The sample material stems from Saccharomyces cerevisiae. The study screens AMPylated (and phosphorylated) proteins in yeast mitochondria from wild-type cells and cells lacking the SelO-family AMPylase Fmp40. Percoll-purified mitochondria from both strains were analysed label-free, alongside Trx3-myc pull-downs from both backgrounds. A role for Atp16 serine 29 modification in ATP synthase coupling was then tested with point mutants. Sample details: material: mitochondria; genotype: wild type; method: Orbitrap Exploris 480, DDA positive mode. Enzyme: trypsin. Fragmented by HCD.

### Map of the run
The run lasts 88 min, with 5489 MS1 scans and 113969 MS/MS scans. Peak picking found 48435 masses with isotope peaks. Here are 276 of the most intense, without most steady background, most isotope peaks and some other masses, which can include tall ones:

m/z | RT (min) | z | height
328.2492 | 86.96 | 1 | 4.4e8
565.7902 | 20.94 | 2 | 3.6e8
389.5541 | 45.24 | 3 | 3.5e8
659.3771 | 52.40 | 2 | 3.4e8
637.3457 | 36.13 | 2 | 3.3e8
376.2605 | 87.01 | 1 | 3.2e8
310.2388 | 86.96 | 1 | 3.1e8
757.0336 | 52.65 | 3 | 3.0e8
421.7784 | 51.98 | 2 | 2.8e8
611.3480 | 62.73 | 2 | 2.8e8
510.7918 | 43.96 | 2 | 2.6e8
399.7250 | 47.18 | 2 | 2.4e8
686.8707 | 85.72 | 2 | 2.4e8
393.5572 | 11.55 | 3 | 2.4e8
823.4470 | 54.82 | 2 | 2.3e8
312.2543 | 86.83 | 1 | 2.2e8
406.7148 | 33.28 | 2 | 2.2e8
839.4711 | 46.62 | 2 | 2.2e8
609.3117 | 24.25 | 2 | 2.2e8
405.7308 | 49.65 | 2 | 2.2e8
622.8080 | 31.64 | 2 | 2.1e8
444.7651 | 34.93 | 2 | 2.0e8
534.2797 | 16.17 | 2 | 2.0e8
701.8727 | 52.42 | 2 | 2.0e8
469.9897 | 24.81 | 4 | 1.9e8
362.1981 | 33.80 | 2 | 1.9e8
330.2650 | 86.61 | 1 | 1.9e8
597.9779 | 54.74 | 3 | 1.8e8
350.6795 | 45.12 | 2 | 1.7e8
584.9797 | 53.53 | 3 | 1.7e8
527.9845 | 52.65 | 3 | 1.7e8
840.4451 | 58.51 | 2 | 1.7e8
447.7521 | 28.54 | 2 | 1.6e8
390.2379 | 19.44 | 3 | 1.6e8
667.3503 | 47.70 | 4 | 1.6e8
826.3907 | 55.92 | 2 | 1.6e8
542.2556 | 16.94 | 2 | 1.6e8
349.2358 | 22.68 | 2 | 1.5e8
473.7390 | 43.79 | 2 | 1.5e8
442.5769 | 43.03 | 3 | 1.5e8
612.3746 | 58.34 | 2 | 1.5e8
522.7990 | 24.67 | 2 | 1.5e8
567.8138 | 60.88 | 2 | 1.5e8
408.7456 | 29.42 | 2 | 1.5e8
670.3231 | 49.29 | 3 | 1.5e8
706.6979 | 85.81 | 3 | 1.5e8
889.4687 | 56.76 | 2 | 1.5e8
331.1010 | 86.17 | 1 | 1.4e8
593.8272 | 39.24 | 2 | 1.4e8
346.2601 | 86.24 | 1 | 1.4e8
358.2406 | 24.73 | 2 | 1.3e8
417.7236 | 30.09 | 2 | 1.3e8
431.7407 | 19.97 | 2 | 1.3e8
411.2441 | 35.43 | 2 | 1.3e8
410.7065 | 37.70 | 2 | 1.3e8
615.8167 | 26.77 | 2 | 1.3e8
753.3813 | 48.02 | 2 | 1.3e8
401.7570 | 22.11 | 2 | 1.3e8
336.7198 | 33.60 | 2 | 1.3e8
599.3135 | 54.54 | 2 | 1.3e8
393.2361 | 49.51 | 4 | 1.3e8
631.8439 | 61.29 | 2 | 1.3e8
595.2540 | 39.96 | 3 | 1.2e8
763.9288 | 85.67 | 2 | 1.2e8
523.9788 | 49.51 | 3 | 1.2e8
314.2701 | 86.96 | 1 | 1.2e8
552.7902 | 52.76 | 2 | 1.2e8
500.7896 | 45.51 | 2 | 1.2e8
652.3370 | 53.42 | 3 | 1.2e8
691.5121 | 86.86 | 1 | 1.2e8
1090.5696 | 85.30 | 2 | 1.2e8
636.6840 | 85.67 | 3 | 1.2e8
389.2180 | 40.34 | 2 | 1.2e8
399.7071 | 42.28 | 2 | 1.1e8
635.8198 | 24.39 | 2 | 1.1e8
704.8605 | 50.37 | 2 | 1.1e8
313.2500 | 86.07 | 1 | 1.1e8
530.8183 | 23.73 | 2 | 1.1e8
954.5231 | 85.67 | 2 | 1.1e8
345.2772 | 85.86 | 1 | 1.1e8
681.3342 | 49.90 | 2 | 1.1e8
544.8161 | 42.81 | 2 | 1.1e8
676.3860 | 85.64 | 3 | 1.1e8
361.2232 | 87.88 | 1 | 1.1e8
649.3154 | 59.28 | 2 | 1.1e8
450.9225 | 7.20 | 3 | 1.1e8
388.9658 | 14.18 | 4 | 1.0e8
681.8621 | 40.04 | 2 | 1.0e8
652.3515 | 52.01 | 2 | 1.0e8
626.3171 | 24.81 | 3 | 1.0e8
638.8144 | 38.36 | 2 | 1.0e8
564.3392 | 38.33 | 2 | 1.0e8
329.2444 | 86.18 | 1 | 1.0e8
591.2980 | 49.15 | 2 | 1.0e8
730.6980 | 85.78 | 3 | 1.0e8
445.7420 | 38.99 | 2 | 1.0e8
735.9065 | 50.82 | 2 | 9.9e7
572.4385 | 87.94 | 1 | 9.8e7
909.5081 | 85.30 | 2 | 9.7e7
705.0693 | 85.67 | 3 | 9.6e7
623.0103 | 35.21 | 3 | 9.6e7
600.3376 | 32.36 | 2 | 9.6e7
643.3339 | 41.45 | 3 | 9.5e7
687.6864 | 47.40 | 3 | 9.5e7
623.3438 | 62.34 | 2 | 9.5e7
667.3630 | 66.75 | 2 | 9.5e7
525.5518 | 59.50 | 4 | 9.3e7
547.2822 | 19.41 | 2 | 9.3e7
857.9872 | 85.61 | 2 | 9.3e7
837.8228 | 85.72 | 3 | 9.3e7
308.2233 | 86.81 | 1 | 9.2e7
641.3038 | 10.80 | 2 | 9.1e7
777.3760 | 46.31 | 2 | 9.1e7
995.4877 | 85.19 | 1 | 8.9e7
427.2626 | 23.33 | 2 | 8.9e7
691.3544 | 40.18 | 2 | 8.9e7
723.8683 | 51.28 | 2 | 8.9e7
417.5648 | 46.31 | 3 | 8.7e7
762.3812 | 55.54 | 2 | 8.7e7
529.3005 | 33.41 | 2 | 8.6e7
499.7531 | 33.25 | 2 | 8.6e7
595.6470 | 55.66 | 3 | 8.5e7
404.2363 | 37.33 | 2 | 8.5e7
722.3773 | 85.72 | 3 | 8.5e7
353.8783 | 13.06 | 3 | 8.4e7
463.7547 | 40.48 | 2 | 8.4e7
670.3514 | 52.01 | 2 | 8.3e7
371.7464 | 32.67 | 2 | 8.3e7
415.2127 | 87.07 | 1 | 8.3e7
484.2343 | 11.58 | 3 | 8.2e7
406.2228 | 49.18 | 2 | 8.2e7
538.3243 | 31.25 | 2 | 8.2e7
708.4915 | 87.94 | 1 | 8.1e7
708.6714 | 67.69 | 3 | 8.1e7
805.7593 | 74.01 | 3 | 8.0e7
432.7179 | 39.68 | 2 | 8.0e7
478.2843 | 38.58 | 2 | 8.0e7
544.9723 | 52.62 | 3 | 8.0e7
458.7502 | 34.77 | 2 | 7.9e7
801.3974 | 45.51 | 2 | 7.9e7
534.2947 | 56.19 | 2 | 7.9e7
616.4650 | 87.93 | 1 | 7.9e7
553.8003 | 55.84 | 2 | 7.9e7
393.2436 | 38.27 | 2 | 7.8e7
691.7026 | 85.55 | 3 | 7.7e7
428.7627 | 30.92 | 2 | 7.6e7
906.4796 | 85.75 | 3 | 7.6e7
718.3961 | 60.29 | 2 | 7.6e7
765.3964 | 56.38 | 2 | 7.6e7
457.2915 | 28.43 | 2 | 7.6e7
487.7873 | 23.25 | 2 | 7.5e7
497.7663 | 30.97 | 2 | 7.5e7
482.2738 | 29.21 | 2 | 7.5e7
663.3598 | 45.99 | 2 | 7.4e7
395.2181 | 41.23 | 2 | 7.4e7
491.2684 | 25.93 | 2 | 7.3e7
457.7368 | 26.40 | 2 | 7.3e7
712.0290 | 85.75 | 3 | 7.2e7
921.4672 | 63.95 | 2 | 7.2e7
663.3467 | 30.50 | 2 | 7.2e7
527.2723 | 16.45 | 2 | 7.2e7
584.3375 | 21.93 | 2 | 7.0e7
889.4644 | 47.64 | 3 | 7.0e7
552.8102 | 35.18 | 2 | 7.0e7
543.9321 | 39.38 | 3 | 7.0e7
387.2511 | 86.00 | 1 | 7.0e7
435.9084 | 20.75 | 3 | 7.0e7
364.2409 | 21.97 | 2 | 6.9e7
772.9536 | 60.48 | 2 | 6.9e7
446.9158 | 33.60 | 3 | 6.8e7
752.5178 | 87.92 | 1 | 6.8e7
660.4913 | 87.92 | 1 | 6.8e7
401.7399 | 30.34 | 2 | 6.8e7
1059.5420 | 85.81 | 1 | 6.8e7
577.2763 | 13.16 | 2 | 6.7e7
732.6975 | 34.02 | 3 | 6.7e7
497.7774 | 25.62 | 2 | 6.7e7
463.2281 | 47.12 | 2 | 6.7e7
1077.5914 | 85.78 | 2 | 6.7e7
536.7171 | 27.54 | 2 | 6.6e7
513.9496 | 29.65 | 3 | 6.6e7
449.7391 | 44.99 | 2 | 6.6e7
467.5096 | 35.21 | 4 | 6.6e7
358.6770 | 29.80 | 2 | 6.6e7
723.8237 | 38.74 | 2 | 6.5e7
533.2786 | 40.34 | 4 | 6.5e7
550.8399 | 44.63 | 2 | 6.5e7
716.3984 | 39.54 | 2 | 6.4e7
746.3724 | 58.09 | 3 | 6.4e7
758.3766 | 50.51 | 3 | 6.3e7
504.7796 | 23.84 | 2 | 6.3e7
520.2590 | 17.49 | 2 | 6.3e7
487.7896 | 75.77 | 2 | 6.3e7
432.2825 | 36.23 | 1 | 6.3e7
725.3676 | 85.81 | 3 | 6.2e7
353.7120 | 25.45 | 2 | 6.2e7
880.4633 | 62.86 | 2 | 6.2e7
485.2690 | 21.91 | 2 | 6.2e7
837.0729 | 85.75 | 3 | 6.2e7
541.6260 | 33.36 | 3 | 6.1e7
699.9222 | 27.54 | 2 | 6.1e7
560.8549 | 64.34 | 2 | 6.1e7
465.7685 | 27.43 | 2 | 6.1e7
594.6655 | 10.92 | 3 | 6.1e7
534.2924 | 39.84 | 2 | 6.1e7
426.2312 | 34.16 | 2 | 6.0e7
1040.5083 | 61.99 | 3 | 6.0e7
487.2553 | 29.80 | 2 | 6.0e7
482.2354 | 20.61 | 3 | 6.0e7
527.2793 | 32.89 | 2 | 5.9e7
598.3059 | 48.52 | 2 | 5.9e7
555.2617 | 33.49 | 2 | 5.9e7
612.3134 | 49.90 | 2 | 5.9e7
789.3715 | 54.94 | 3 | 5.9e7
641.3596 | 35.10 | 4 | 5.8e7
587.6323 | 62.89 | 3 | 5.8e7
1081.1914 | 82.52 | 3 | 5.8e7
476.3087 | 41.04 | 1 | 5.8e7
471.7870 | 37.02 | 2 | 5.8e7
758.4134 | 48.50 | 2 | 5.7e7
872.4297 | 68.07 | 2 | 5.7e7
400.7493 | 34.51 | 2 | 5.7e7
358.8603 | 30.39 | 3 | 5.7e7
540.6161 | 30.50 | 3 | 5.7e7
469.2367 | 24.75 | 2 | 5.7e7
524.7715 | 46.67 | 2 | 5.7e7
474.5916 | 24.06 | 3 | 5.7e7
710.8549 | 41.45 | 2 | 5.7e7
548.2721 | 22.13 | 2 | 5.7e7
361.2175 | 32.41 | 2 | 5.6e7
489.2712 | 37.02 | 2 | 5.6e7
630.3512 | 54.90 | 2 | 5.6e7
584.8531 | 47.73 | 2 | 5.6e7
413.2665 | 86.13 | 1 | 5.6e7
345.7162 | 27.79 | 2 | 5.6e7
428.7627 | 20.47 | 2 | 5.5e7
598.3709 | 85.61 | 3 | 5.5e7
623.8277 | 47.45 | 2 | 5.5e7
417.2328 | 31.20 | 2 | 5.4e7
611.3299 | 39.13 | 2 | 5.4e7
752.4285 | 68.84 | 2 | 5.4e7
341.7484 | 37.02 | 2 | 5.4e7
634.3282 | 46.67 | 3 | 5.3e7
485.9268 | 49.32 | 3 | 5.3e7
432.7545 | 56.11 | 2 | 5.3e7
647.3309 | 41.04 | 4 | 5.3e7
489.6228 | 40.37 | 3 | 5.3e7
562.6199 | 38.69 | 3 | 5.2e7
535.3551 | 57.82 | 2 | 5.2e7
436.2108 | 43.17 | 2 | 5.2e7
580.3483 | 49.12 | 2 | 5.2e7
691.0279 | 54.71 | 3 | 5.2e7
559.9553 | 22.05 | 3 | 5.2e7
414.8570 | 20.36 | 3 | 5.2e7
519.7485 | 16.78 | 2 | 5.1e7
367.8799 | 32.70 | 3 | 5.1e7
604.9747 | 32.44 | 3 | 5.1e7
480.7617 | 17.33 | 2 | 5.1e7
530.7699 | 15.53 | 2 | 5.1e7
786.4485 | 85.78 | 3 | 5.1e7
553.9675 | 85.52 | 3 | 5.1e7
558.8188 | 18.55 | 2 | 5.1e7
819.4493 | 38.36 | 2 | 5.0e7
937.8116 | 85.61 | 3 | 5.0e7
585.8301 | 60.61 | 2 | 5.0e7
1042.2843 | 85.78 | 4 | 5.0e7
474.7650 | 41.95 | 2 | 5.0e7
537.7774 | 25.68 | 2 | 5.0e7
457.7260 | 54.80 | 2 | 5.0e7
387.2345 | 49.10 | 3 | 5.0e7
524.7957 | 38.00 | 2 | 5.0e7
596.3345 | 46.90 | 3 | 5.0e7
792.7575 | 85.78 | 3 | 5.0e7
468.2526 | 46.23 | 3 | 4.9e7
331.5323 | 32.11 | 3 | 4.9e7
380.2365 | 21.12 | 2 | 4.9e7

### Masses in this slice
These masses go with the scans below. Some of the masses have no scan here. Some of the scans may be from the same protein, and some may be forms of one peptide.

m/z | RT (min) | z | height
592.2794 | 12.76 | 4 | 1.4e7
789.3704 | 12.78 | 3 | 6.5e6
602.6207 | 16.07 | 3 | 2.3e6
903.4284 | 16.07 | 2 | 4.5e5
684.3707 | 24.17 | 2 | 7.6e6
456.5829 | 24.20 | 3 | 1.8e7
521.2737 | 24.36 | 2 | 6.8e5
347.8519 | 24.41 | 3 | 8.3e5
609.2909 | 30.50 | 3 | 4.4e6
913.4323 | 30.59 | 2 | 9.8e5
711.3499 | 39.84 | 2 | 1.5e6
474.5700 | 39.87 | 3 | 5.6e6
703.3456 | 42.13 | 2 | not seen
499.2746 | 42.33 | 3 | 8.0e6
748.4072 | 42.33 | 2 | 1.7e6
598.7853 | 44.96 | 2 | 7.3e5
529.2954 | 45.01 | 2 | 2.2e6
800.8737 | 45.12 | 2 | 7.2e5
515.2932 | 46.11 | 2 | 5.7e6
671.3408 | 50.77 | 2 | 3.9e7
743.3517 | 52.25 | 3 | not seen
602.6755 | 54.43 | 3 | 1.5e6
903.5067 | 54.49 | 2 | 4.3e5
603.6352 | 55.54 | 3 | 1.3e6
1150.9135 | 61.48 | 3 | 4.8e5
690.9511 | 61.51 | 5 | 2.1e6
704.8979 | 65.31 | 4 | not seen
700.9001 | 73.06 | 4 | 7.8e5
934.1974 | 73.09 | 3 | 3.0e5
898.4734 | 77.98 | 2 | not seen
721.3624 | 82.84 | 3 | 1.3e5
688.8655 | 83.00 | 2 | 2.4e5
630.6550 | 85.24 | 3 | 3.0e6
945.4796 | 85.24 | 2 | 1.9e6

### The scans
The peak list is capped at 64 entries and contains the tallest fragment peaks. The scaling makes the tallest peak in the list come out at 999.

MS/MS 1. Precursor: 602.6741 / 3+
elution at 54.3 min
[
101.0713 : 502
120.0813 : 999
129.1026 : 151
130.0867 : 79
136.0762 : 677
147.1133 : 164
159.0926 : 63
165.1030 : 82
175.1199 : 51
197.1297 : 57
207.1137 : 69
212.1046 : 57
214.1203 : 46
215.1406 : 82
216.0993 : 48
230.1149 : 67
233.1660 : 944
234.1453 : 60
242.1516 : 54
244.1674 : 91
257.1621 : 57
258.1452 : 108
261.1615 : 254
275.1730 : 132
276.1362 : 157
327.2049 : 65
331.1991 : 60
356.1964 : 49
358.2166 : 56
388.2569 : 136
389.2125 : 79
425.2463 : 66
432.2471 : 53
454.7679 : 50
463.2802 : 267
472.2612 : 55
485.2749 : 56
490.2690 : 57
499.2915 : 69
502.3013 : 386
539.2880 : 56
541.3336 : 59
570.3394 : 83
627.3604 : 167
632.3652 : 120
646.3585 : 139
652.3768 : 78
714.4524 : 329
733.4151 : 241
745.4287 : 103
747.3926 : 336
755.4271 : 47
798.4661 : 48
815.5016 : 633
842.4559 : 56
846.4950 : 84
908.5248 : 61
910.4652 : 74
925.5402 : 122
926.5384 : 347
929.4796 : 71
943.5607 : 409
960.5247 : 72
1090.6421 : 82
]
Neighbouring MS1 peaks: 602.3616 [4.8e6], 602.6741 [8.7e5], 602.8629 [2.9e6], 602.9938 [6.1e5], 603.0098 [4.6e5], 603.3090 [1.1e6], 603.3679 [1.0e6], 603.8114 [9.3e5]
Assignments: imm. Q (101.0713), imm. F (120.0813), y1-H2O (129.1026), y1-NH3 (130.0867), y1 (147.1133), y2 (244.1674), b2 (258.1452), y3 (331.1991), y4 (432.2471), b4 (499.2915), y6 (632.3652), b5 (646.3585), y7 (733.4151), b6 (745.4287), y8 (846.4950), b8 (960.5247)
Proposed peptide: KEQLFVSQLTSITSPK - 0.99
Protein: Small ribosomal subunit protein mS47 (EHD3, P28817)

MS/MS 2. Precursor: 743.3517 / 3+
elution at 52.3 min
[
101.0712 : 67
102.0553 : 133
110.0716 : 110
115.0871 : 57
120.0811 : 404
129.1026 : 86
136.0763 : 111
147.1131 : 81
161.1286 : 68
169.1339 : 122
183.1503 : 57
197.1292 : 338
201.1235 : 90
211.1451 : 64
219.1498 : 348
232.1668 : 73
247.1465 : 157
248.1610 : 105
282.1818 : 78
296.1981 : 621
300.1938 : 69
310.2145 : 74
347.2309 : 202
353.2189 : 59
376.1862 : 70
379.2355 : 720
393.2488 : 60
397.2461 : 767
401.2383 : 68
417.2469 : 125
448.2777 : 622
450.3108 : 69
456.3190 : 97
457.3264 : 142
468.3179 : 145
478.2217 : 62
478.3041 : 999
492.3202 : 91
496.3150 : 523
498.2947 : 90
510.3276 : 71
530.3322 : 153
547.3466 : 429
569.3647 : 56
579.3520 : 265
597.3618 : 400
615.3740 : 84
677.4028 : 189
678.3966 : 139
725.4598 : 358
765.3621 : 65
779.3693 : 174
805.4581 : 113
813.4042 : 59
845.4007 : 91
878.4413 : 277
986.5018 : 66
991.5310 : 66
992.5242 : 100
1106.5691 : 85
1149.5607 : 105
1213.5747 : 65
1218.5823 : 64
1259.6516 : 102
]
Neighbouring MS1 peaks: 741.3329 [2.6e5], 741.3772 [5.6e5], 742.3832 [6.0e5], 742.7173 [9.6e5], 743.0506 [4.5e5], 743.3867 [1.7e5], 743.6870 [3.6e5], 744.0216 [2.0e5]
Assignments: imm. E (102.0553), imm. H (110.0716), imm. F (120.0811), imm. Y (136.0763), a2 (219.1498), b2 (247.1465), b3 (376.1862), y7 (765.3621), y15-CH4SO 2+ (813.4042), y15 2+ (845.4007), b7 (878.4413), y10-CH4SO (986.5018), y11-CH4SO (1149.5607), y11 (1213.5747)
Proposed peptide: FVEYPELHYADVTVDAGM(+15.99)R - 0.90
Protein: D-arabinono-1,4-lactone oxidase (ALO1, P54783)

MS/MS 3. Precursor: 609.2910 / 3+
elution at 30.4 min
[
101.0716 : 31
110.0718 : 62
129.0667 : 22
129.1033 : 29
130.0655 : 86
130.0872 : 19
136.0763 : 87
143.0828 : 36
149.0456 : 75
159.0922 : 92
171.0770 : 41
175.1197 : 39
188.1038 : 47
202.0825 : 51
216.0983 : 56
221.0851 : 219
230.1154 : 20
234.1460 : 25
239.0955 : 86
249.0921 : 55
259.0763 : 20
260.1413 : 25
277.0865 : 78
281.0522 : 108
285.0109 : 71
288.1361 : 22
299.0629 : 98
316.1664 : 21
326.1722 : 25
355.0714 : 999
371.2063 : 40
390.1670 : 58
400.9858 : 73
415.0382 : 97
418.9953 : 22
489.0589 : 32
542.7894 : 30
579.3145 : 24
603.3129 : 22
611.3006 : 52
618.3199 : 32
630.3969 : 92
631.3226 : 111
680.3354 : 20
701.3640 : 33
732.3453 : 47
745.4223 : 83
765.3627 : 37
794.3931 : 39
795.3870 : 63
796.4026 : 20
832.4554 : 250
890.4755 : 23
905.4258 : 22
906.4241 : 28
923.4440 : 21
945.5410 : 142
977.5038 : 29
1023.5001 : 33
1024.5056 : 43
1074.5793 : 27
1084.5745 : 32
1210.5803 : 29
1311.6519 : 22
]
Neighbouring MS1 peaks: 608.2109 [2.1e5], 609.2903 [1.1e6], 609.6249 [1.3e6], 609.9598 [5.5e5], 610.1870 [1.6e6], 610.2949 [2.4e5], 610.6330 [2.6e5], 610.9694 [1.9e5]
Assignments: imm. Q (101.0716), imm. H (110.0718), y1-H2O (129.1033), y1-NH3 (130.0872), imm. Y (136.0763), imm. W (159.0922), a2 (188.1038), b2 (216.0983), y2 (234.1460), y5 2+ (316.1664), y3 (371.2063), y5 (631.3226), y6 (794.3931), y7-NH3 (905.4258), y8 (1023.5001)
Proposed peptide: NTSNVTWTQYPYHSK - 0.90
Protein: Small ribosomal subunit protein mS47 (EHD3, P28817)

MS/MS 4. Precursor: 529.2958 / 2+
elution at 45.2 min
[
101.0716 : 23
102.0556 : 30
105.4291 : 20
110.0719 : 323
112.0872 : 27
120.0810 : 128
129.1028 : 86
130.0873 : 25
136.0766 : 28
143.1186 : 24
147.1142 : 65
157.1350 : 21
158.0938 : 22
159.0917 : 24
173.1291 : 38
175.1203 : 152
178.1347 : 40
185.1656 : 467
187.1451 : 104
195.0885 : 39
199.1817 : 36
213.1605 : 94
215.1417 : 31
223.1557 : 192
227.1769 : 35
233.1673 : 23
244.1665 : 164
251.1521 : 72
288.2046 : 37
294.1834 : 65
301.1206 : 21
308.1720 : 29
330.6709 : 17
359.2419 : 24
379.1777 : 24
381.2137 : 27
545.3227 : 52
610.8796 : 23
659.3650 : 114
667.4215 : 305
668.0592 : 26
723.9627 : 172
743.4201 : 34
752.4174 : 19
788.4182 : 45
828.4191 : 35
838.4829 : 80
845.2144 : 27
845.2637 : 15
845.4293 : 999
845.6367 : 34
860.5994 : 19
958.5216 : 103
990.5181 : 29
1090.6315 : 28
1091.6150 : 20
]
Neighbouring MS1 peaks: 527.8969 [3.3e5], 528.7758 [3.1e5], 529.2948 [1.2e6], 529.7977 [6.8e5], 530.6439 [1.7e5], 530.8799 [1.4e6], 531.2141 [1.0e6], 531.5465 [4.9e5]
Assignments: imm. E (102.0556), imm. R-NH3 (112.0872), y1-NH3 (158.0938), imm. W (159.0917), y1 (175.1203), a2 (185.1656), b2 (213.1605), y2 (288.2046), y3 (359.2419), b4-H2O (381.2137), y4 (545.3227), y5 (659.3650), y6 (788.4182), y7 (845.4293), y8 (958.5216)
Proposed peptide: VIGENWAIR - 0.99
Protein: Tafazzin (TAZ1, Q06510)

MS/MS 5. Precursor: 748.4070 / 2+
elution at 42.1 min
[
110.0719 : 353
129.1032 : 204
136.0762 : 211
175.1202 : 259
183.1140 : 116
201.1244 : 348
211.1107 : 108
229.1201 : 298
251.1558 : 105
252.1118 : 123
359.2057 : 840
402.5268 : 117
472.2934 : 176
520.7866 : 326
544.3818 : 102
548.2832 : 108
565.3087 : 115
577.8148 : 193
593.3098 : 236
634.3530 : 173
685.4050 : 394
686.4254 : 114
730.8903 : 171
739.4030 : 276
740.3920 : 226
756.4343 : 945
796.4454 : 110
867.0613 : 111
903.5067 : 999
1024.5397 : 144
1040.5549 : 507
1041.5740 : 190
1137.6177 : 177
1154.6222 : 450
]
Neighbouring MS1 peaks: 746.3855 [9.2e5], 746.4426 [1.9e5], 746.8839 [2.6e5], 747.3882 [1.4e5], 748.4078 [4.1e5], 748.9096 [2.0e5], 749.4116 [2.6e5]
Assignments: imm. H (110.0719), y1 (175.1202), a2 (201.1244), b2-H2O (211.1107), b2 (229.1201), int. NH (252.1118), y3 (359.2057), y4 (472.2934), y9 2+ (520.7866), y10 2+ (577.8148), b5 (593.3098), y11 2+ (634.3530), y6 (685.4050), parent-H2O 2+ (739.4030), b6 (740.3920), y7 (756.4343), y8 (903.5067), b9 (1024.5397), y9 (1040.5549), b10 (1137.6177), y10 (1154.6222)
Proposed peptide: EVLNHFANVIPSR - 0.99
Protein: Small ribosomal subunit protein mS47 (EHD3, P28817)

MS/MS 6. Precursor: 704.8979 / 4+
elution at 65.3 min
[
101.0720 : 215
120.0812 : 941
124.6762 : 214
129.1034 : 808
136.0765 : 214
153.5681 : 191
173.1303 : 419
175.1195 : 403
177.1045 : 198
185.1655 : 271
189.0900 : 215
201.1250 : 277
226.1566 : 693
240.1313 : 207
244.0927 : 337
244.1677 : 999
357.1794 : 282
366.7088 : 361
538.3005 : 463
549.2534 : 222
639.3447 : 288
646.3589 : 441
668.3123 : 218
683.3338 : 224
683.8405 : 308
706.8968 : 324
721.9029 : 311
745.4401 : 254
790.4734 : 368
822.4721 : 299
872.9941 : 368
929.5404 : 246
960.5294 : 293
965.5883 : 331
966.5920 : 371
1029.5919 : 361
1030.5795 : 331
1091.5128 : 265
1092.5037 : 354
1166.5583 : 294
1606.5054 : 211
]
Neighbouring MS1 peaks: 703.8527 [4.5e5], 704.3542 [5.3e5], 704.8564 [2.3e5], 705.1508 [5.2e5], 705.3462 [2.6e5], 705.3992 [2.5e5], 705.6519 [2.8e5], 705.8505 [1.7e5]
Assignments: imm. Q (101.0720), imm. F (120.0812), y1 (175.1195), b2-H2O (240.1313), y6 2+ (366.7088), b5 (646.3589), y13 2+ (721.9029), b8 (960.5294), y9-CH4SO (965.5883), y9-CH4SO iso1 (966.5920), y9 (1029.5919)
Proposed peptide: KEQLFVSQLTSITSPKPSLPM(+15.99)SLLR - 0.90
Protein: Small ribosomal subunit protein mS47 (EHD3, P28817)

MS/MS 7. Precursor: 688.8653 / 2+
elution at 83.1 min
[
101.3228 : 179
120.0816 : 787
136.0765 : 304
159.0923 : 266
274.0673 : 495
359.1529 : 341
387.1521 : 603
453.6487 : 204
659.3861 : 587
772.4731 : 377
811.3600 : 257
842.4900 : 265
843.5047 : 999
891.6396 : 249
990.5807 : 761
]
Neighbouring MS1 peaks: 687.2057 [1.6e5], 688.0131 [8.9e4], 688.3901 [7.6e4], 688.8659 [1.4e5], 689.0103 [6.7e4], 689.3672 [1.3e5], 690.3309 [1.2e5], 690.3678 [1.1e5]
Assignments: none made
Proposed peptide: unidentified

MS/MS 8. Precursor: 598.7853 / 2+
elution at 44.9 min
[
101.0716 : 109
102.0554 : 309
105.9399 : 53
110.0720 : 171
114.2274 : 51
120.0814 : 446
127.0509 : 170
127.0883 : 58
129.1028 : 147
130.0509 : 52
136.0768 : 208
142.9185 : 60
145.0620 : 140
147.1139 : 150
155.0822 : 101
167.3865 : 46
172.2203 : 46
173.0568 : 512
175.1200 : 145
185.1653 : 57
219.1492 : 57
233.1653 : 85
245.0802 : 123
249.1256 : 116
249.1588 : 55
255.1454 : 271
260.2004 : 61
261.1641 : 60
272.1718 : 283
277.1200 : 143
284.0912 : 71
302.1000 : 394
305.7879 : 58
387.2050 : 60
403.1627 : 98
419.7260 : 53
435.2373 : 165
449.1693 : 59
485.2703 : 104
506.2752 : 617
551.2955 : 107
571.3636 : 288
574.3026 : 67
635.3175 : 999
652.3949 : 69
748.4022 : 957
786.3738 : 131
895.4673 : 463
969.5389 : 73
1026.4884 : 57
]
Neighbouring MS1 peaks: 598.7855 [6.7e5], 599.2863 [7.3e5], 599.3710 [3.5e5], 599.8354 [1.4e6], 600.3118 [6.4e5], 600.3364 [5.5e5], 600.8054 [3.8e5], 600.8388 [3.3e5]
Assignments: imm. E (102.0554), imm. F (120.0814), imm. Y (136.0768), a2 (145.0620), b2 (173.0568), y1 (175.1200), int. DE (245.0802), int. EF-CO (249.1256), y2-NH3 (255.1454), y2 (272.1718), int. EF (277.1200), b3-H2O (284.0912), b3 (302.1000), y3 (435.2373), b4 (449.1693), y4 (506.2752), y5 (635.3175), y6 (748.4022), y7 (895.4673)
Proposed peptide: GDEFLEAYPR - 0.99
Protein: Tafazzin (TAZ1, Q06510)

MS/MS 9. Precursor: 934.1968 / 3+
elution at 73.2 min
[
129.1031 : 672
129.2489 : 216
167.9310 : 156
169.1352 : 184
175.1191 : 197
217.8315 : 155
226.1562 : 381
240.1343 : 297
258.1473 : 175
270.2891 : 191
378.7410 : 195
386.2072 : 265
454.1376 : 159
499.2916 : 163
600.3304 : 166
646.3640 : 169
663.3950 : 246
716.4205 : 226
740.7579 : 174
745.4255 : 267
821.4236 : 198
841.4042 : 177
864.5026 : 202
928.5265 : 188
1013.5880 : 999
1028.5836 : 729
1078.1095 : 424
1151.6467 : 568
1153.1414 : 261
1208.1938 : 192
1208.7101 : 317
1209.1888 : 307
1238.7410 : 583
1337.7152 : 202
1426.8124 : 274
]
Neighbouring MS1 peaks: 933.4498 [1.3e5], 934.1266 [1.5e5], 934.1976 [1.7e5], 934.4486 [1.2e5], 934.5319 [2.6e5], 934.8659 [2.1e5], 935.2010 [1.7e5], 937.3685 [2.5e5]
Relative to scan 6, the neutral mass is about 15.99 Da lighter. Shared peaks include scan 6's b5 and y1. Shifted by that mass: that scan's y9 to 1013.5880.
Assignments: y1 (175.1191), int. PK (226.1562), b2-H2O (240.1343), b2 (258.1473), b3 (386.2072), b4 (499.2916), b5 (646.3640), y12 2+ (663.3950), y6 (716.4205), b6 (745.4255), y16 2+ (864.5026), parent-NH3 3+ (928.5265), y9 (1013.5880), y19 2+ (1028.5836), y20 2+ (1078.1095), y21 2+ (1151.6467), y22 2+ (1208.1938), y11 (1238.7410), y13 (1426.8124)
Proposed peptide: KEQLFVSQLTSITSPKPSLPMSLLR - 0.99
Protein: Small ribosomal subunit protein mS47 (EHD3, P28817)

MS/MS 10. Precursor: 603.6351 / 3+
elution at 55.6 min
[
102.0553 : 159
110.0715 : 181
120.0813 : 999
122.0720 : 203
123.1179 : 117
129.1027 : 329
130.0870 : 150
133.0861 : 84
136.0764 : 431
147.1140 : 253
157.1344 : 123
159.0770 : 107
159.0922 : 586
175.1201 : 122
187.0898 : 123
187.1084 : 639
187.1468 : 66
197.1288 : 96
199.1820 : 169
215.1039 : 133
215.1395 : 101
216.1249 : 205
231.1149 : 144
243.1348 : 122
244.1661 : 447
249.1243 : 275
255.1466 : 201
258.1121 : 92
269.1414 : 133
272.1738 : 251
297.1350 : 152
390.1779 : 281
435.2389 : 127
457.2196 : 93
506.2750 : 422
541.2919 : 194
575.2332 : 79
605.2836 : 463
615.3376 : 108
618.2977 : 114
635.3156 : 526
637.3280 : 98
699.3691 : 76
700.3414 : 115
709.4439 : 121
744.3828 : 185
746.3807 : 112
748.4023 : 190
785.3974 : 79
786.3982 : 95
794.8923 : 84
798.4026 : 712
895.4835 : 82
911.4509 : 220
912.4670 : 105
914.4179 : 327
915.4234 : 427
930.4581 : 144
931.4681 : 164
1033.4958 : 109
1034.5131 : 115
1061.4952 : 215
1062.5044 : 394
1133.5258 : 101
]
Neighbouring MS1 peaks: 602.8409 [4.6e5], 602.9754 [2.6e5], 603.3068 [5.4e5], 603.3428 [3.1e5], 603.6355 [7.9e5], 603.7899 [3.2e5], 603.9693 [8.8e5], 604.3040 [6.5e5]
Relative to scan 8, this peptide measures about 612.33 Da heavier. The peaks in common include scan 8's y1, y2, y3, y4, y5 and y6. Moved by the same mass: scan 8's b3 to 914.4179 (b8 here), b4 to 1061.4952 (b9 here).
Assignments: imm. E (102.0553), imm. F (120.0813), imm. Y (136.0764), y1 (175.1201), a2 (187.1084), b2 (215.1039), y2-NH3 (255.1466), y2 (272.1738), y3 (435.2389), y4 (506.2750), y5-NH3 (618.2977), y5 (635.3156), y6 (748.4023), b8 (914.4179), a9 (1033.4958), b9 (1061.4952)
Proposed peptide: DVLERGDEFLEAYPR - 0.99
Protein: Tafazzin (TAZ1, Q06510)

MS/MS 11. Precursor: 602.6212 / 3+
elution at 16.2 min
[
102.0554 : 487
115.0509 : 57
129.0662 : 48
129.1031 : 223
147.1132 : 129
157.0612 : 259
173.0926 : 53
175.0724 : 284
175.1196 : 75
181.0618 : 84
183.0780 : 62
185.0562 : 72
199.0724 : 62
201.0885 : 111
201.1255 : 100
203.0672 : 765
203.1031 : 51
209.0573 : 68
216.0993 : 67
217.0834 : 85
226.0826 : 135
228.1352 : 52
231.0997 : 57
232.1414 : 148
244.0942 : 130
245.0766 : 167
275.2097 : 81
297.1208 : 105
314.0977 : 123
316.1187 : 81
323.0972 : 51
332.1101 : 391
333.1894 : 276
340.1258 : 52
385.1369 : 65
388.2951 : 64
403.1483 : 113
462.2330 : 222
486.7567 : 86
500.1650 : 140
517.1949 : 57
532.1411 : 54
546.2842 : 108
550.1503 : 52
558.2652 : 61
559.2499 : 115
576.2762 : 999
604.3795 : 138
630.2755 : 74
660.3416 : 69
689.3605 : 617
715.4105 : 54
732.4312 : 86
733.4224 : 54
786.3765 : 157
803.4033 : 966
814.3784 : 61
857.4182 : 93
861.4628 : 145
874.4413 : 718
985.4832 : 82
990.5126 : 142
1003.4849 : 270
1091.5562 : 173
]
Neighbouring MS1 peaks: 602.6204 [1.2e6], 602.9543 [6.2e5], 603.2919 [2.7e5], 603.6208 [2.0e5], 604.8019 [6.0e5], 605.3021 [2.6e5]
Assignments: a1 (102.0554), y1-H2O (129.1031), y1 (147.1132), a2 (216.0993), b2-H2O (226.0826), b2 (244.0942), y2 (275.2097), b3-H2O (340.1258), y3 (388.2951), y8-H2O 2+ (486.7567), y9 2+ (546.2842), y11 2+ (660.3416), y6-NH3 (715.4105), y6 (732.4312), y7 (861.4628), y8 (990.5126), y9 (1091.5562)
Proposed peptide: ENNEDLTEEQSEIKK - 0.99
Protein: GrpE protein homolog, mitochondrial (MGE1, P38523)

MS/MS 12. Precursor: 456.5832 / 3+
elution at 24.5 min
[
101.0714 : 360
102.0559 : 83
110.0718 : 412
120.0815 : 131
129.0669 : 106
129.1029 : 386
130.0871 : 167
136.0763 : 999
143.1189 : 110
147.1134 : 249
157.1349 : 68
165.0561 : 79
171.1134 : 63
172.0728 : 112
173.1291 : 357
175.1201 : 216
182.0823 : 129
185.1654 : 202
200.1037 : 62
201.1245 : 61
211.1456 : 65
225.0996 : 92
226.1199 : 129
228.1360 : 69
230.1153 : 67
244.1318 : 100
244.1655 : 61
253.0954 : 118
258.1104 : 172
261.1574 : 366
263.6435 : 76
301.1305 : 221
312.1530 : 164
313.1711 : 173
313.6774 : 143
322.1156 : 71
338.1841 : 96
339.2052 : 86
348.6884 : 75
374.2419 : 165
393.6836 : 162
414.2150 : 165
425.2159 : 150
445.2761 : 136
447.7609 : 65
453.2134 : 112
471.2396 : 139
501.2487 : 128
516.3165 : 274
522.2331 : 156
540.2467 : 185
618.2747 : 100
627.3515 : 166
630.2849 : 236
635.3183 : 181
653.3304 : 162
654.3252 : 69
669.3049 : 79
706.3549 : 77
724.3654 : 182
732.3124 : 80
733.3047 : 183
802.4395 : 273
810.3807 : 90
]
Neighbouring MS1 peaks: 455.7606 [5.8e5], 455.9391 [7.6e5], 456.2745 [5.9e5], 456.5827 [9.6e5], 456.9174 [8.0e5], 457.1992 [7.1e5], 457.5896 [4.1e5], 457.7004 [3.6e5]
Assignments: imm. Q (101.0714), imm. H (110.0718), y1-H2O (129.1029), y1-NH3 (130.0871), y1 (147.1134), a2 (173.1291), b2 (201.1245), y2-NH3 (244.1318), y2 (261.1574), int. HSI (338.1841), y3 (374.2419), a4 (425.2159), y4 (445.2761), b4 (453.2134), y5 (516.3165), b5-H2O (522.2331), b5 (540.2467), y6-NH3 (627.3515), b6-H2O (635.3183), b6 (653.3304), b7-H2O (706.3549), b7 (724.3654)
Proposed peptide: SLDHSIAQAAINK - 0.99
Protein: D-arabinono-1,4-lactone oxidase (ALO1, P54783)

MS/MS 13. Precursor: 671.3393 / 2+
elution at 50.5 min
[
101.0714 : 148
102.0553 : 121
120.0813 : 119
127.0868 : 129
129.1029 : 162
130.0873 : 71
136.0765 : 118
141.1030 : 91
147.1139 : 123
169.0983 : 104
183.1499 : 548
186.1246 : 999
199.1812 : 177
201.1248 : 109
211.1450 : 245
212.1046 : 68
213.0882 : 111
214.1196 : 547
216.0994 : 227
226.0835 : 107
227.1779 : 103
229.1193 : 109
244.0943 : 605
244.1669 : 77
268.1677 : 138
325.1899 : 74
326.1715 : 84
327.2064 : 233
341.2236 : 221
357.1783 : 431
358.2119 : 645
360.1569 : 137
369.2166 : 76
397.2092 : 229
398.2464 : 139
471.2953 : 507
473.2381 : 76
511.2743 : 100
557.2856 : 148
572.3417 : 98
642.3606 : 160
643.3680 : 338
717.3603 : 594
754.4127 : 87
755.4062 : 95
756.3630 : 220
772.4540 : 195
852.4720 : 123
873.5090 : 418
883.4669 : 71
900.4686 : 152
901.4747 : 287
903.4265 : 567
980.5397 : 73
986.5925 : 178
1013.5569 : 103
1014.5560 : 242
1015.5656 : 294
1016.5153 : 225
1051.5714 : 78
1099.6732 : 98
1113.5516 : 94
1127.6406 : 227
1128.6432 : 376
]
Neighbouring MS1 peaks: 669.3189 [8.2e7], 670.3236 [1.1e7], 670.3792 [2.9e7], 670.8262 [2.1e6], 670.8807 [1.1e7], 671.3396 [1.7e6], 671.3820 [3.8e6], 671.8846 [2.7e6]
Assignments: imm. E (102.0553), imm. F (120.0813), y1-H2O (129.1029), y1-NH3 (130.0873), y1 (147.1139), a2 (201.1248), b2 (229.1193), int. PLG (268.1677), b3 (326.1715), y3 (358.2119), int. PFD (360.1569), int. PLGE (397.2092), y4 (473.2381), y10 2+ (557.2856), y6 (717.3603), y8 (903.4265), y9 (1016.5153), y10 (1113.5516)
Proposed peptide: LDPLGEPFDPNK - 0.99
Protein: GrpE protein homolog, mitochondrial (MGE1, P38523)

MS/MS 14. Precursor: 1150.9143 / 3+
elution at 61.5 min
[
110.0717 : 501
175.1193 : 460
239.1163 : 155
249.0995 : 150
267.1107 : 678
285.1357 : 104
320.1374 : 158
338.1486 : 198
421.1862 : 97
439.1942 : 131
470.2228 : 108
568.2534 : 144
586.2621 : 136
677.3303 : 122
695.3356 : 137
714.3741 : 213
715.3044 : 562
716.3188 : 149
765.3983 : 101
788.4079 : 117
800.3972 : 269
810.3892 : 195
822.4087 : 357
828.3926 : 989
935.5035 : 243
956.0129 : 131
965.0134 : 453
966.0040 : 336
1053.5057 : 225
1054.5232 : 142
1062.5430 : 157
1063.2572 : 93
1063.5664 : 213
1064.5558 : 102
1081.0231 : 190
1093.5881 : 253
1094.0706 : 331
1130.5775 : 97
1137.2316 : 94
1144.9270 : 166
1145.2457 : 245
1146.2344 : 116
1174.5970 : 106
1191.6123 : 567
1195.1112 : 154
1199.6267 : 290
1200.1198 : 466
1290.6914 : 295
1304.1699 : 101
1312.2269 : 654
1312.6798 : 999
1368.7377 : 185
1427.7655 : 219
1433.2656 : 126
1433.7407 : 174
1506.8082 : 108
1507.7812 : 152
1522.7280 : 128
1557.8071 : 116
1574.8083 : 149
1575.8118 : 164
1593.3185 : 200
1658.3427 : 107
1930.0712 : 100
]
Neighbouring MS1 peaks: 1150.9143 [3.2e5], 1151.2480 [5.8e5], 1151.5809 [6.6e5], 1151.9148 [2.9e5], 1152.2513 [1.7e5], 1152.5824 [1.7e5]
Assignments: imm. H (110.0717), y1 (175.1193), a2 (239.1163), b2-H2O (249.0995), b2 (267.1107), int. FH (285.1357), b3-H2O (320.1374), b3 (338.1486), b4-H2O (421.1862), b4 (439.1942), b5-H2O (568.2534), b5 (586.2621), int. PQPDKE (695.3356), y12 2+ (714.3741), b6 (715.3044), y6 (765.3983), a7 (800.3972), b14 2+ (810.3892), y7 (822.4087), b7 (828.3926), y8 (935.5035), y17-H2O 2+ (956.0129), y17 2+ (965.0134), b9 (1053.5057), y9 (1063.5664), b19 2+ (1081.0231), y19 2+ (1093.5881), b20 2+ (1130.5775), parent-H2O 3+ (1144.9270), parent-NH3 3+ (1145.2457), y10-NH3 (1174.5970), y10 (1191.6123), y21 2+ (1199.6267), y21 2+ iso1 (1200.1198), y11 (1290.6914), y24 2+ (1368.7377), y12 (1427.7655), y25 2+ (1433.2656), b13 (1522.7280), y13-NH3 (1557.8071), y13 (1574.8083), y13 iso1 (1575.8118)
Proposed peptide: HEATFELPQPDKEPGTVFHVQQLGFTLNDR - 0.99
Protein: GrpE protein homolog, mitochondrial (MGE1, P38523)

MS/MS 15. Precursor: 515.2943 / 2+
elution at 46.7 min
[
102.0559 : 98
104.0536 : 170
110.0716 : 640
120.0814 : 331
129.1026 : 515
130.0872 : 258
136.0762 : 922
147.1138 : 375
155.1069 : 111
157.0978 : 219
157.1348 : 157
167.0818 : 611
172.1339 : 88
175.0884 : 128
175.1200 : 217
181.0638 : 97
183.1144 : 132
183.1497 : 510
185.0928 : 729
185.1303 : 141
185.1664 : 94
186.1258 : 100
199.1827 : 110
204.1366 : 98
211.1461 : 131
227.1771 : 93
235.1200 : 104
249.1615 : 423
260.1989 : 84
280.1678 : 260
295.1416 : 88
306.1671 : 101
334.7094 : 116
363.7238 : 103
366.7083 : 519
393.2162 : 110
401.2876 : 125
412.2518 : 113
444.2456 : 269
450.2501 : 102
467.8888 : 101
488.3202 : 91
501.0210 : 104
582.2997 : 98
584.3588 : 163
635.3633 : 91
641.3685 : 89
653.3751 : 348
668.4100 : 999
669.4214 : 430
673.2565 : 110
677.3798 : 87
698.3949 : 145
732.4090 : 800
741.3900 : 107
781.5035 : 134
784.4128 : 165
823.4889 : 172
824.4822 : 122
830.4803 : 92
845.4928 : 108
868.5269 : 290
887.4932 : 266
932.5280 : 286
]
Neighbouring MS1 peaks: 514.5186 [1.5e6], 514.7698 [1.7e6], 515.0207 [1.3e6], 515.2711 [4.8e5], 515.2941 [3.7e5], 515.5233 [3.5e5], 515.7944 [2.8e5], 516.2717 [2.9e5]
Assignments: imm. M (104.0536), a2 (157.0978), b2-H2O (167.0818), y1 (175.1200), b2 (185.0928), b3-H2O (280.1678), y6-CH4SO 2+ (334.7094), y6 2+ (366.7083), y3 (401.2876), y4 (488.3202), y6-CH4SO (668.4100), y6 (732.4090), y7 (845.4928), y8-CH4SO (868.5269), y8 (932.5280)
Proposed peptide: PSLPM(+15.99)SLLR - 0.99
Protein: Small ribosomal subunit protein mS47 (EHD3, P28817)

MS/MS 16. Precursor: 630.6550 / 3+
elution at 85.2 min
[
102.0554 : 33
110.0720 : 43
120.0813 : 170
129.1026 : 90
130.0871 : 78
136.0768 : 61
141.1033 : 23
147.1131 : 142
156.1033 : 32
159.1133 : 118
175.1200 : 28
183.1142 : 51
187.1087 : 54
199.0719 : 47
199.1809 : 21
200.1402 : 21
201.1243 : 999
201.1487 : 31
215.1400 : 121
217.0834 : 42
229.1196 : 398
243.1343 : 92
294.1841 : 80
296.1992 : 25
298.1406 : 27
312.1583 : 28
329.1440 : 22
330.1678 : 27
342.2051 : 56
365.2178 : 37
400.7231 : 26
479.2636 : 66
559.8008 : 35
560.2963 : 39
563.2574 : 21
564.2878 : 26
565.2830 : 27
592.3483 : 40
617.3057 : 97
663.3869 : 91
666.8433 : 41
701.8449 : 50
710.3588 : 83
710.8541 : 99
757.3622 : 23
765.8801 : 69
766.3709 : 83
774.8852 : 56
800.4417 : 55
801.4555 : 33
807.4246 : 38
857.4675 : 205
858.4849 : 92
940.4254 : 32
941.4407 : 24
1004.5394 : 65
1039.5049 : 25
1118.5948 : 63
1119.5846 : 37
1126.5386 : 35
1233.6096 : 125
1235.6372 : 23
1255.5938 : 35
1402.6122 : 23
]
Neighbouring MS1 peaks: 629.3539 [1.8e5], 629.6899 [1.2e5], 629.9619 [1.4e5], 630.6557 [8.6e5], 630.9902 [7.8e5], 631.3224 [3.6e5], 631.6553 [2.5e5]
Assignments: imm. E (102.0554), imm. H (110.0720), imm. F (120.0813), y1-H2O (129.1026), y1-NH3 (130.0871), y1 (147.1131), int. SV-CO (159.1133), y3 2+ (183.1142), int. SV (187.1087), int. ES-H2O (199.0719), a2 (201.1243), int. LE-CO (215.1400), int. ES (217.0834), b2 (229.1196), int. LE (243.1343), y2 (294.1841), int. LES-H2O (312.1583), int. LES (330.1678), b3 (342.2051), y3 (365.2178), y7 2+ (400.7231), y4 (479.2636), y10 2+ (559.8008), y5 (592.3483), y11 2+ (617.3057), y6 (663.3869), y12 2+ (666.8433), y13-NH3 2+ (701.8449), y13 2+ (710.3588), y13 2+ iso1 (710.8541), y14-H2O 2+ (765.8801), y14-NH3 2+ (766.3709), y14 2+ (774.8852), y7 (800.4417), y8 (857.4675), y9 (1004.5394), y11 (1233.6096)
Proposed peptide: DLLESVDNFGHALNAFK - 0.99
Protein: GrpE protein homolog, mitochondrial (MGE1, P38523)

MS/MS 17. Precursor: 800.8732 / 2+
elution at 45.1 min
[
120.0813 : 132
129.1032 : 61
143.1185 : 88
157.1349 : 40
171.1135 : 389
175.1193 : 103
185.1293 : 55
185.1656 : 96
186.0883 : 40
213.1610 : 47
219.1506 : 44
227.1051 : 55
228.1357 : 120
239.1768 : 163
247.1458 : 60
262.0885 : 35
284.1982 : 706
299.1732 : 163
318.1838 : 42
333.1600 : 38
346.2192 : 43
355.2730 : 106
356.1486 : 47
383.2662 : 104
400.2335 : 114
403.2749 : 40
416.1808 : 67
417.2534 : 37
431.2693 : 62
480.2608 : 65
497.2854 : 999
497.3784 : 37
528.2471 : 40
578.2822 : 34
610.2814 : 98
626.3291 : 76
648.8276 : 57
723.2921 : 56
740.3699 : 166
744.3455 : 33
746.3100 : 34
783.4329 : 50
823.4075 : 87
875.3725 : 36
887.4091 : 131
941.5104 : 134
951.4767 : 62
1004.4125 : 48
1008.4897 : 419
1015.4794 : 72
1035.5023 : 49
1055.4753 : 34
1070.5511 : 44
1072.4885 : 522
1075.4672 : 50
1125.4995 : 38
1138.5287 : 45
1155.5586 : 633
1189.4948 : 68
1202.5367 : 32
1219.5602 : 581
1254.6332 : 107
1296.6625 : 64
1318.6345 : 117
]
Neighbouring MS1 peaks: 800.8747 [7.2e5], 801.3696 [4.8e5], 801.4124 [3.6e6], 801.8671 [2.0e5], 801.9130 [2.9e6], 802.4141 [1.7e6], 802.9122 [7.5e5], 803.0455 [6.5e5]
Assignments: imm. F (120.0813), y1-H2O (129.1032), b2 (228.1357), b3 (299.1732), y4 (528.2471), y7 (875.3725), y8 (1004.4125), y10-CH4SO (1125.4995), y10 (1189.4948)
Proposed peptide: LNALNAEMSESM(+15.99)FK - 0.85 or other - 0.15
Protein: Small ribosomal subunit protein mS47 (EHD3, P28817)

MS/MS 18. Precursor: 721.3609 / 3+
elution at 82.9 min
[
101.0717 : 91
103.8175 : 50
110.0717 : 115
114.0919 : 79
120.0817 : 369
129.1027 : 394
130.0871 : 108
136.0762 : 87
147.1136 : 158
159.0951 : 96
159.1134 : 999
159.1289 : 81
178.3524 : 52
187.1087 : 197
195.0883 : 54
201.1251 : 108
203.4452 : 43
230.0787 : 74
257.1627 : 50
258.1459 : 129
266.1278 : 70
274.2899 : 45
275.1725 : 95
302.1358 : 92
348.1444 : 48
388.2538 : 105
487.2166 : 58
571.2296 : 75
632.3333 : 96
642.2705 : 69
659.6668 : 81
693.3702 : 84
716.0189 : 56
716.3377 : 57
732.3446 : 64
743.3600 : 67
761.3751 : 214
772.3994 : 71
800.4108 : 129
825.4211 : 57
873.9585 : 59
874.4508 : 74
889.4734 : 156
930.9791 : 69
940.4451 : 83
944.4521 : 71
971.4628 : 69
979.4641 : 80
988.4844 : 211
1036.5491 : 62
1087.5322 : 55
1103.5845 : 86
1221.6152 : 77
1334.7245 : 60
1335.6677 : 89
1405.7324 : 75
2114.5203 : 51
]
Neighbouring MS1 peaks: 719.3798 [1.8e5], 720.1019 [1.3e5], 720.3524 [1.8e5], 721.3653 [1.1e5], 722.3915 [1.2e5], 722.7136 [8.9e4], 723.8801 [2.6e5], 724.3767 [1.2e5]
Assignments: imm. Q (101.0717), imm. H (110.0717), imm. F (120.0817), y1-H2O (129.1027), y1-NH3 (130.0871), y1 (147.1136), a2 (159.1134), b2 (187.1087), int. GH (195.0883), int. DN (230.0787), y2-H2O (257.1627), y2-NH3 (258.1459), int. GHA (266.1278), y2 (275.1725), b3 (302.1358), y3 (388.2538), y5 (632.3333), y6-H2O (743.3600), y6 (761.3751), y14 2+ (800.4108), y15 2+ (873.9585), y7 (889.4734), y16 2+ (930.9791), b17 2+ (944.4521), y17-H2O 2+ (979.4641), y17 2+ (988.4844), y8 (1036.5491), y10 (1221.6152), y11 (1334.7245), y12 (1405.7324)
Proposed peptide: SVDNFGHALNAFKEEDLQK - 0.99
Protein: GrpE protein homolog, mitochondrial (MGE1, P38523)

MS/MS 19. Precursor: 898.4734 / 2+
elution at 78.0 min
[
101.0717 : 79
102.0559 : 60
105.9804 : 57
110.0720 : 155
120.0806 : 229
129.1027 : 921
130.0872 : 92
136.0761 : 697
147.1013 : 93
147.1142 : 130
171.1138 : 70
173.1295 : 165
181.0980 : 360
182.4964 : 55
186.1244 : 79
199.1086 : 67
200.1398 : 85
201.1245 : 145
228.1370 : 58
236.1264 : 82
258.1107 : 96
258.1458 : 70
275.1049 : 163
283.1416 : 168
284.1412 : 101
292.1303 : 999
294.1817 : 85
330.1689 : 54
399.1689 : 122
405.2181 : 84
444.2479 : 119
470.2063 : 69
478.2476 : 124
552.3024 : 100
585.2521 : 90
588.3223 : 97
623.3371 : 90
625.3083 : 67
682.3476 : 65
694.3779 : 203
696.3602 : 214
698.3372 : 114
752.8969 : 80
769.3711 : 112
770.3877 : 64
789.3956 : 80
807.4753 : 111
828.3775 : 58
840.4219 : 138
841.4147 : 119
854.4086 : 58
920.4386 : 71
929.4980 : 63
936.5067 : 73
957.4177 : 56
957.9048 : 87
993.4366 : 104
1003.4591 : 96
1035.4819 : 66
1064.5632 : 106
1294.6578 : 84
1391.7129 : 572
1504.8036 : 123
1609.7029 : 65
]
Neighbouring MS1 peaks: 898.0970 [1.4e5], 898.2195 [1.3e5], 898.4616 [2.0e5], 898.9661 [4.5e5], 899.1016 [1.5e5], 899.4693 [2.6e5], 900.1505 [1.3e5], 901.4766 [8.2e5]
Assignments: imm. Q (101.0717), imm. E (102.0559), y1-H2O (129.1027), y1-NH3 (130.0872), imm. Y (136.0761), y1 (147.1142), int. PT-CO (171.1138), int. PT-H2O (181.0980), int. PT (199.1086), int. EQ (258.1107), y2-H2O (258.1458), b2-NH3 (275.1049), b2 (292.1303), b3 (405.2181), y4 (552.3024), int. PTEQE (585.2521), y5 (623.3371), y6 (694.3779), y12 2+ (696.3602), int. PTEQEI (698.3372), y13 2+ (752.8969), y7 (807.4753), y8 (936.5067), y9 (1064.5632), y11 (1294.6578), y12 (1391.7129), y13 (1504.8036)
Proposed peptide: YQLPTEQEIAAYIEK - 0.90
Protein: Small ribosomal subunit protein mS47 (EHD3, P28817)

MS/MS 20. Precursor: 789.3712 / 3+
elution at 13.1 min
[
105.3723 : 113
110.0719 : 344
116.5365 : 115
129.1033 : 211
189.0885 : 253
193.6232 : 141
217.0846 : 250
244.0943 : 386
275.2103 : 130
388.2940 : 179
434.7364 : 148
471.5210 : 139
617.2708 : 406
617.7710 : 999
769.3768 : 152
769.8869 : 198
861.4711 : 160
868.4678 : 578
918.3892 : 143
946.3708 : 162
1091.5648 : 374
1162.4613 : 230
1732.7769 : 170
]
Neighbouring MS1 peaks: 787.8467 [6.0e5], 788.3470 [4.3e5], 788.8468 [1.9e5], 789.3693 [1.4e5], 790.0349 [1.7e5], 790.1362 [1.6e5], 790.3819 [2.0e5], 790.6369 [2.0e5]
Compared with scan 11, this peptide measures about 560.25 Da heavier. Shared peaks include scan 11's y2, y3, y7 and y9.
Assignments: y1-H2O (129.1033), a2 (189.0885), b2 (217.0846), y2 (275.2103), y3 (388.2940), y7 (861.4711), b8 (918.3892), y9 (1091.5648), b10 (1162.4613)
Proposed peptide: SEESKENNEDLTEEQSEIKK - 0.90
Protein: GrpE protein homolog, mitochondrial (MGE1, P38523)

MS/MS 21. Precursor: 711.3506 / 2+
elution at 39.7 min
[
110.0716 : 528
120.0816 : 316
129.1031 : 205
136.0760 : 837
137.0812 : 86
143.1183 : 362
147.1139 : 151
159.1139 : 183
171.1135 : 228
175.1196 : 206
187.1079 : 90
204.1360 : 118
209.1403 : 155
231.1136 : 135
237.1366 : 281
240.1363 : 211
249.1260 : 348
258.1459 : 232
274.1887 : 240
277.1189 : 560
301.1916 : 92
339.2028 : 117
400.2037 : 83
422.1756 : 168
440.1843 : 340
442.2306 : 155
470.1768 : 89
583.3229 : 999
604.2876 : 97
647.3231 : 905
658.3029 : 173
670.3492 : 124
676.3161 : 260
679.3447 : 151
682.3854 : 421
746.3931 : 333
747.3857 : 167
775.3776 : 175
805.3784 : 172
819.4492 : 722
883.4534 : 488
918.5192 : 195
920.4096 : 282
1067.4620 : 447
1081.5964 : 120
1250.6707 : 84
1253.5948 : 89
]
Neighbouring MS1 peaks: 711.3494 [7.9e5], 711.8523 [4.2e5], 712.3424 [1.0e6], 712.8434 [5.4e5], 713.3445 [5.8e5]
Assignments: imm. H (110.0716), imm. F (120.0816), imm. Y (136.0760), imm. Y iso1 (137.0812), y1 (175.1196), int. VH-CO (209.1403), int. VH (237.1366), a2 (249.1260), y2 (274.1887), b2 (277.1189), int. YVH (400.2037), b3-H2O (422.1756), b3 (440.1843), y7 2+ (442.2306), y5-CH4SO (583.3229), y5 (647.3231), b5-H2O (658.3029), b5 (676.3161), y6 (746.3931), a6 (747.3857), b6 (775.3776), y7-CH4SO (819.4492), y7 (883.4534), y8-CH4SO (918.5192)
Proposed peptide: EFYVHVPM(+15.99)EVR - 0.99
Protein: D-arabinono-1,4-lactone oxidase (ALO1, P54783)

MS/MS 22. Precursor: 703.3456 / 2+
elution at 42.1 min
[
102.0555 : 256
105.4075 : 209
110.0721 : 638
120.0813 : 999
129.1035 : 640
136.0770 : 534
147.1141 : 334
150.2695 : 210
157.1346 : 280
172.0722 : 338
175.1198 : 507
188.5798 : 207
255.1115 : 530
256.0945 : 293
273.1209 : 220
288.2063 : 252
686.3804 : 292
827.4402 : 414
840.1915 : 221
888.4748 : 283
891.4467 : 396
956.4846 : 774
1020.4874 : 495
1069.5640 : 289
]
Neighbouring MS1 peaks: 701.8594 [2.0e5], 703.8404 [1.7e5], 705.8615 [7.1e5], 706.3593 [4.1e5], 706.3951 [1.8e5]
Assignments: imm. E (102.0555), b2 (172.0722), y1 (175.1198), b3-H2O (255.1115), b3-NH3 (256.0945), b3 (273.1209), y2 (288.2063), y7-CH4SO (827.4402), y7 (891.4467), y8-CH4SO (956.4846), y8 (1020.4874)
Proposed peptide: NGTIEDIM(+15.99)NNLR - 0.99
Protein: Small ribosomal subunit protein mS47 (EHD3, P28817)

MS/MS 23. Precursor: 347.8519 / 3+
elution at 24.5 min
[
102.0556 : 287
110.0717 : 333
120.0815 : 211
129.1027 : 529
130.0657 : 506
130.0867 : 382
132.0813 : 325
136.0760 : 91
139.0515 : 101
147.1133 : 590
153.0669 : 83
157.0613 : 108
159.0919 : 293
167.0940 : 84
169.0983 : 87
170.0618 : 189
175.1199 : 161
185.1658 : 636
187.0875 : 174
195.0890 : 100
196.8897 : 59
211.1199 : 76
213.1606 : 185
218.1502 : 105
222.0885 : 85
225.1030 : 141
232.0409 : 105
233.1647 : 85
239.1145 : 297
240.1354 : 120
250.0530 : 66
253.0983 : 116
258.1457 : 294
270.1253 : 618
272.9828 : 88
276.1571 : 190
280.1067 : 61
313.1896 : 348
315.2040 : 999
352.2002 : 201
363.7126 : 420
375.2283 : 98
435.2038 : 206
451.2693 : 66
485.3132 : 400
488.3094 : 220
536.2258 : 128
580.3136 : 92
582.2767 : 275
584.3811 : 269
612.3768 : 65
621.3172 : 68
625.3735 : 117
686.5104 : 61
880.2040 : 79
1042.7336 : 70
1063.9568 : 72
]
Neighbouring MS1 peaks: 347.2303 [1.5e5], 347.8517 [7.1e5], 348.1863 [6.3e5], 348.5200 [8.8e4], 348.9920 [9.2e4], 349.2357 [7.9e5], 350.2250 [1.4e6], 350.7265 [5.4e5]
Assignments: a1 (102.0556), imm. H (110.0717), y1-H2O (129.1027), y2-NH3 2+ (130.0657), y1-NH3 (130.0867), y1 (147.1133), imm. W (159.0919), y2-H2O (258.1457), y2 (276.1571), y5 2+ (313.1896), int. THL (352.2002), y6 2+ (363.7126), y3 (375.2283), int. THLV (451.2693), y4 (488.3094), b4-H2O (536.2258), y5 (625.3735)
Proposed peptide: EWTHLVEK - 0.99
Protein: Tafazzin (TAZ1, Q06510)

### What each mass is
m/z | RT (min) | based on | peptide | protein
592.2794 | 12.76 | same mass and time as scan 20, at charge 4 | SEESKENNEDLTEEQSEIKK | MGE1
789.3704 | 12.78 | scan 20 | SEESKENNEDLTEEQSEIKK | MGE1
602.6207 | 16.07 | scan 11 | ENNEDLTEEQSEIKK | MGE1
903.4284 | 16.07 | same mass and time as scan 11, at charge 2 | ENNEDLTEEQSEIKK | MGE1
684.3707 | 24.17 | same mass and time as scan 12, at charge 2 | SLDHSIAQAAINK | ALO1
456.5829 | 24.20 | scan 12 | SLDHSIAQAAINK | ALO1
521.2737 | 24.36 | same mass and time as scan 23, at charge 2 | EWTHLVEK | TAZ1
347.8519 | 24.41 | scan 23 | EWTHLVEK | TAZ1
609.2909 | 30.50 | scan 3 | NTSNVTWTQYPYHSK | EHD3
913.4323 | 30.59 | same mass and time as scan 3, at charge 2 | NTSNVTWTQYPYHSK | EHD3
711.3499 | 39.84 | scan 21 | EFYVHVPM(+15.99)EVR | ALO1
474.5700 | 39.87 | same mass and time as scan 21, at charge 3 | EFYVHVPM(+15.99)EVR | ALO1
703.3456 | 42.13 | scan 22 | NGTIEDIM(+15.99)NNLR | EHD3
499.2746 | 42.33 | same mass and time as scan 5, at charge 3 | EVLNHFANVIPSR | EHD3
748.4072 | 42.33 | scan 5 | EVLNHFANVIPSR | EHD3
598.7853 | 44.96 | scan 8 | GDEFLEAYPR | TAZ1
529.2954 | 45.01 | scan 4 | VIGENWAIR | TAZ1
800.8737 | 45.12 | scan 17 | LNALNAEMSESM(+15.99)FK | EHD3
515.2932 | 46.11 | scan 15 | PSLPM(+15.99)SLLR | EHD3
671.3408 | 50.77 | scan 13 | LDPLGEPFDPNK | MGE1
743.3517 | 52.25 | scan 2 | FVEYPELHYADVTVDAGM(+15.99)R | ALO1
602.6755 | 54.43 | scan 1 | KEQLFVSQLTSITSPK | EHD3
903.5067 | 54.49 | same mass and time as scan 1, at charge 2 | KEQLFVSQLTSITSPK | EHD3
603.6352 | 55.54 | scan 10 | DVLERGDEFLEAYPR | TAZ1
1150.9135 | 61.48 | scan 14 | HEATFELPQPDKEPGTVFHVQQLGFTLNDR | MGE1
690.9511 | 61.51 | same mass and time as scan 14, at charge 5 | HEATFELPQPDKEPGTVFHVQQLGFTLNDR | MGE1
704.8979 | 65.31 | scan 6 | KEQLFVSQLTSITSPKPSLPM(+15.99)SLLR | EHD3
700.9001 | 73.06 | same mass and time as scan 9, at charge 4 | KEQLFVSQLTSITSPKPSLPMSLLR | EHD3
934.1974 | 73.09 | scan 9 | KEQLFVSQLTSITSPKPSLPMSLLR | EHD3
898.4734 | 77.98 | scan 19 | YQLPTEQEIAAYIEK | EHD3
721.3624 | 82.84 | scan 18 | SVDNFGHALNAFKEEDLQK | MGE1
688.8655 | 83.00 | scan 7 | unknown | -
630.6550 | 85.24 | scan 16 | DLLESVDNFGHALNAFK | MGE1
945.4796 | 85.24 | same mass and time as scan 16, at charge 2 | DLLESVDNFGHALNAFK | MGE1

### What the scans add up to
- Scans 1, 3, 5, 6, 9, 15, 17, 19 and 22: 8 peptides of Small ribosomal subunit protein mS47 (EHD3, P28817). These scans cover residues 58-71, 294-305, 392-446 and 460-472 of its 500 residues.
- Scans 2, 12 and 21: 3 peptides of D-arabinono-1,4-lactone oxidase (ALO1, P54783). These scans cover residues 80-98 and 335-358 of its 526 residues.
- Scans 4, 8, 10 and 23: 4 peptides of Tafazzin (TAZ1, Q06510). These scans cover residues 5-19, 275-282 and 356-364 of its 381 residues.
- Scans 11, 13, 14, 16, 18 and 20: 6 peptides of GrpE protein homolog, mitochondrial (MGE1, P38523). These scans cover residues 50-69, 120-142 and 172-213 of its 228 residues.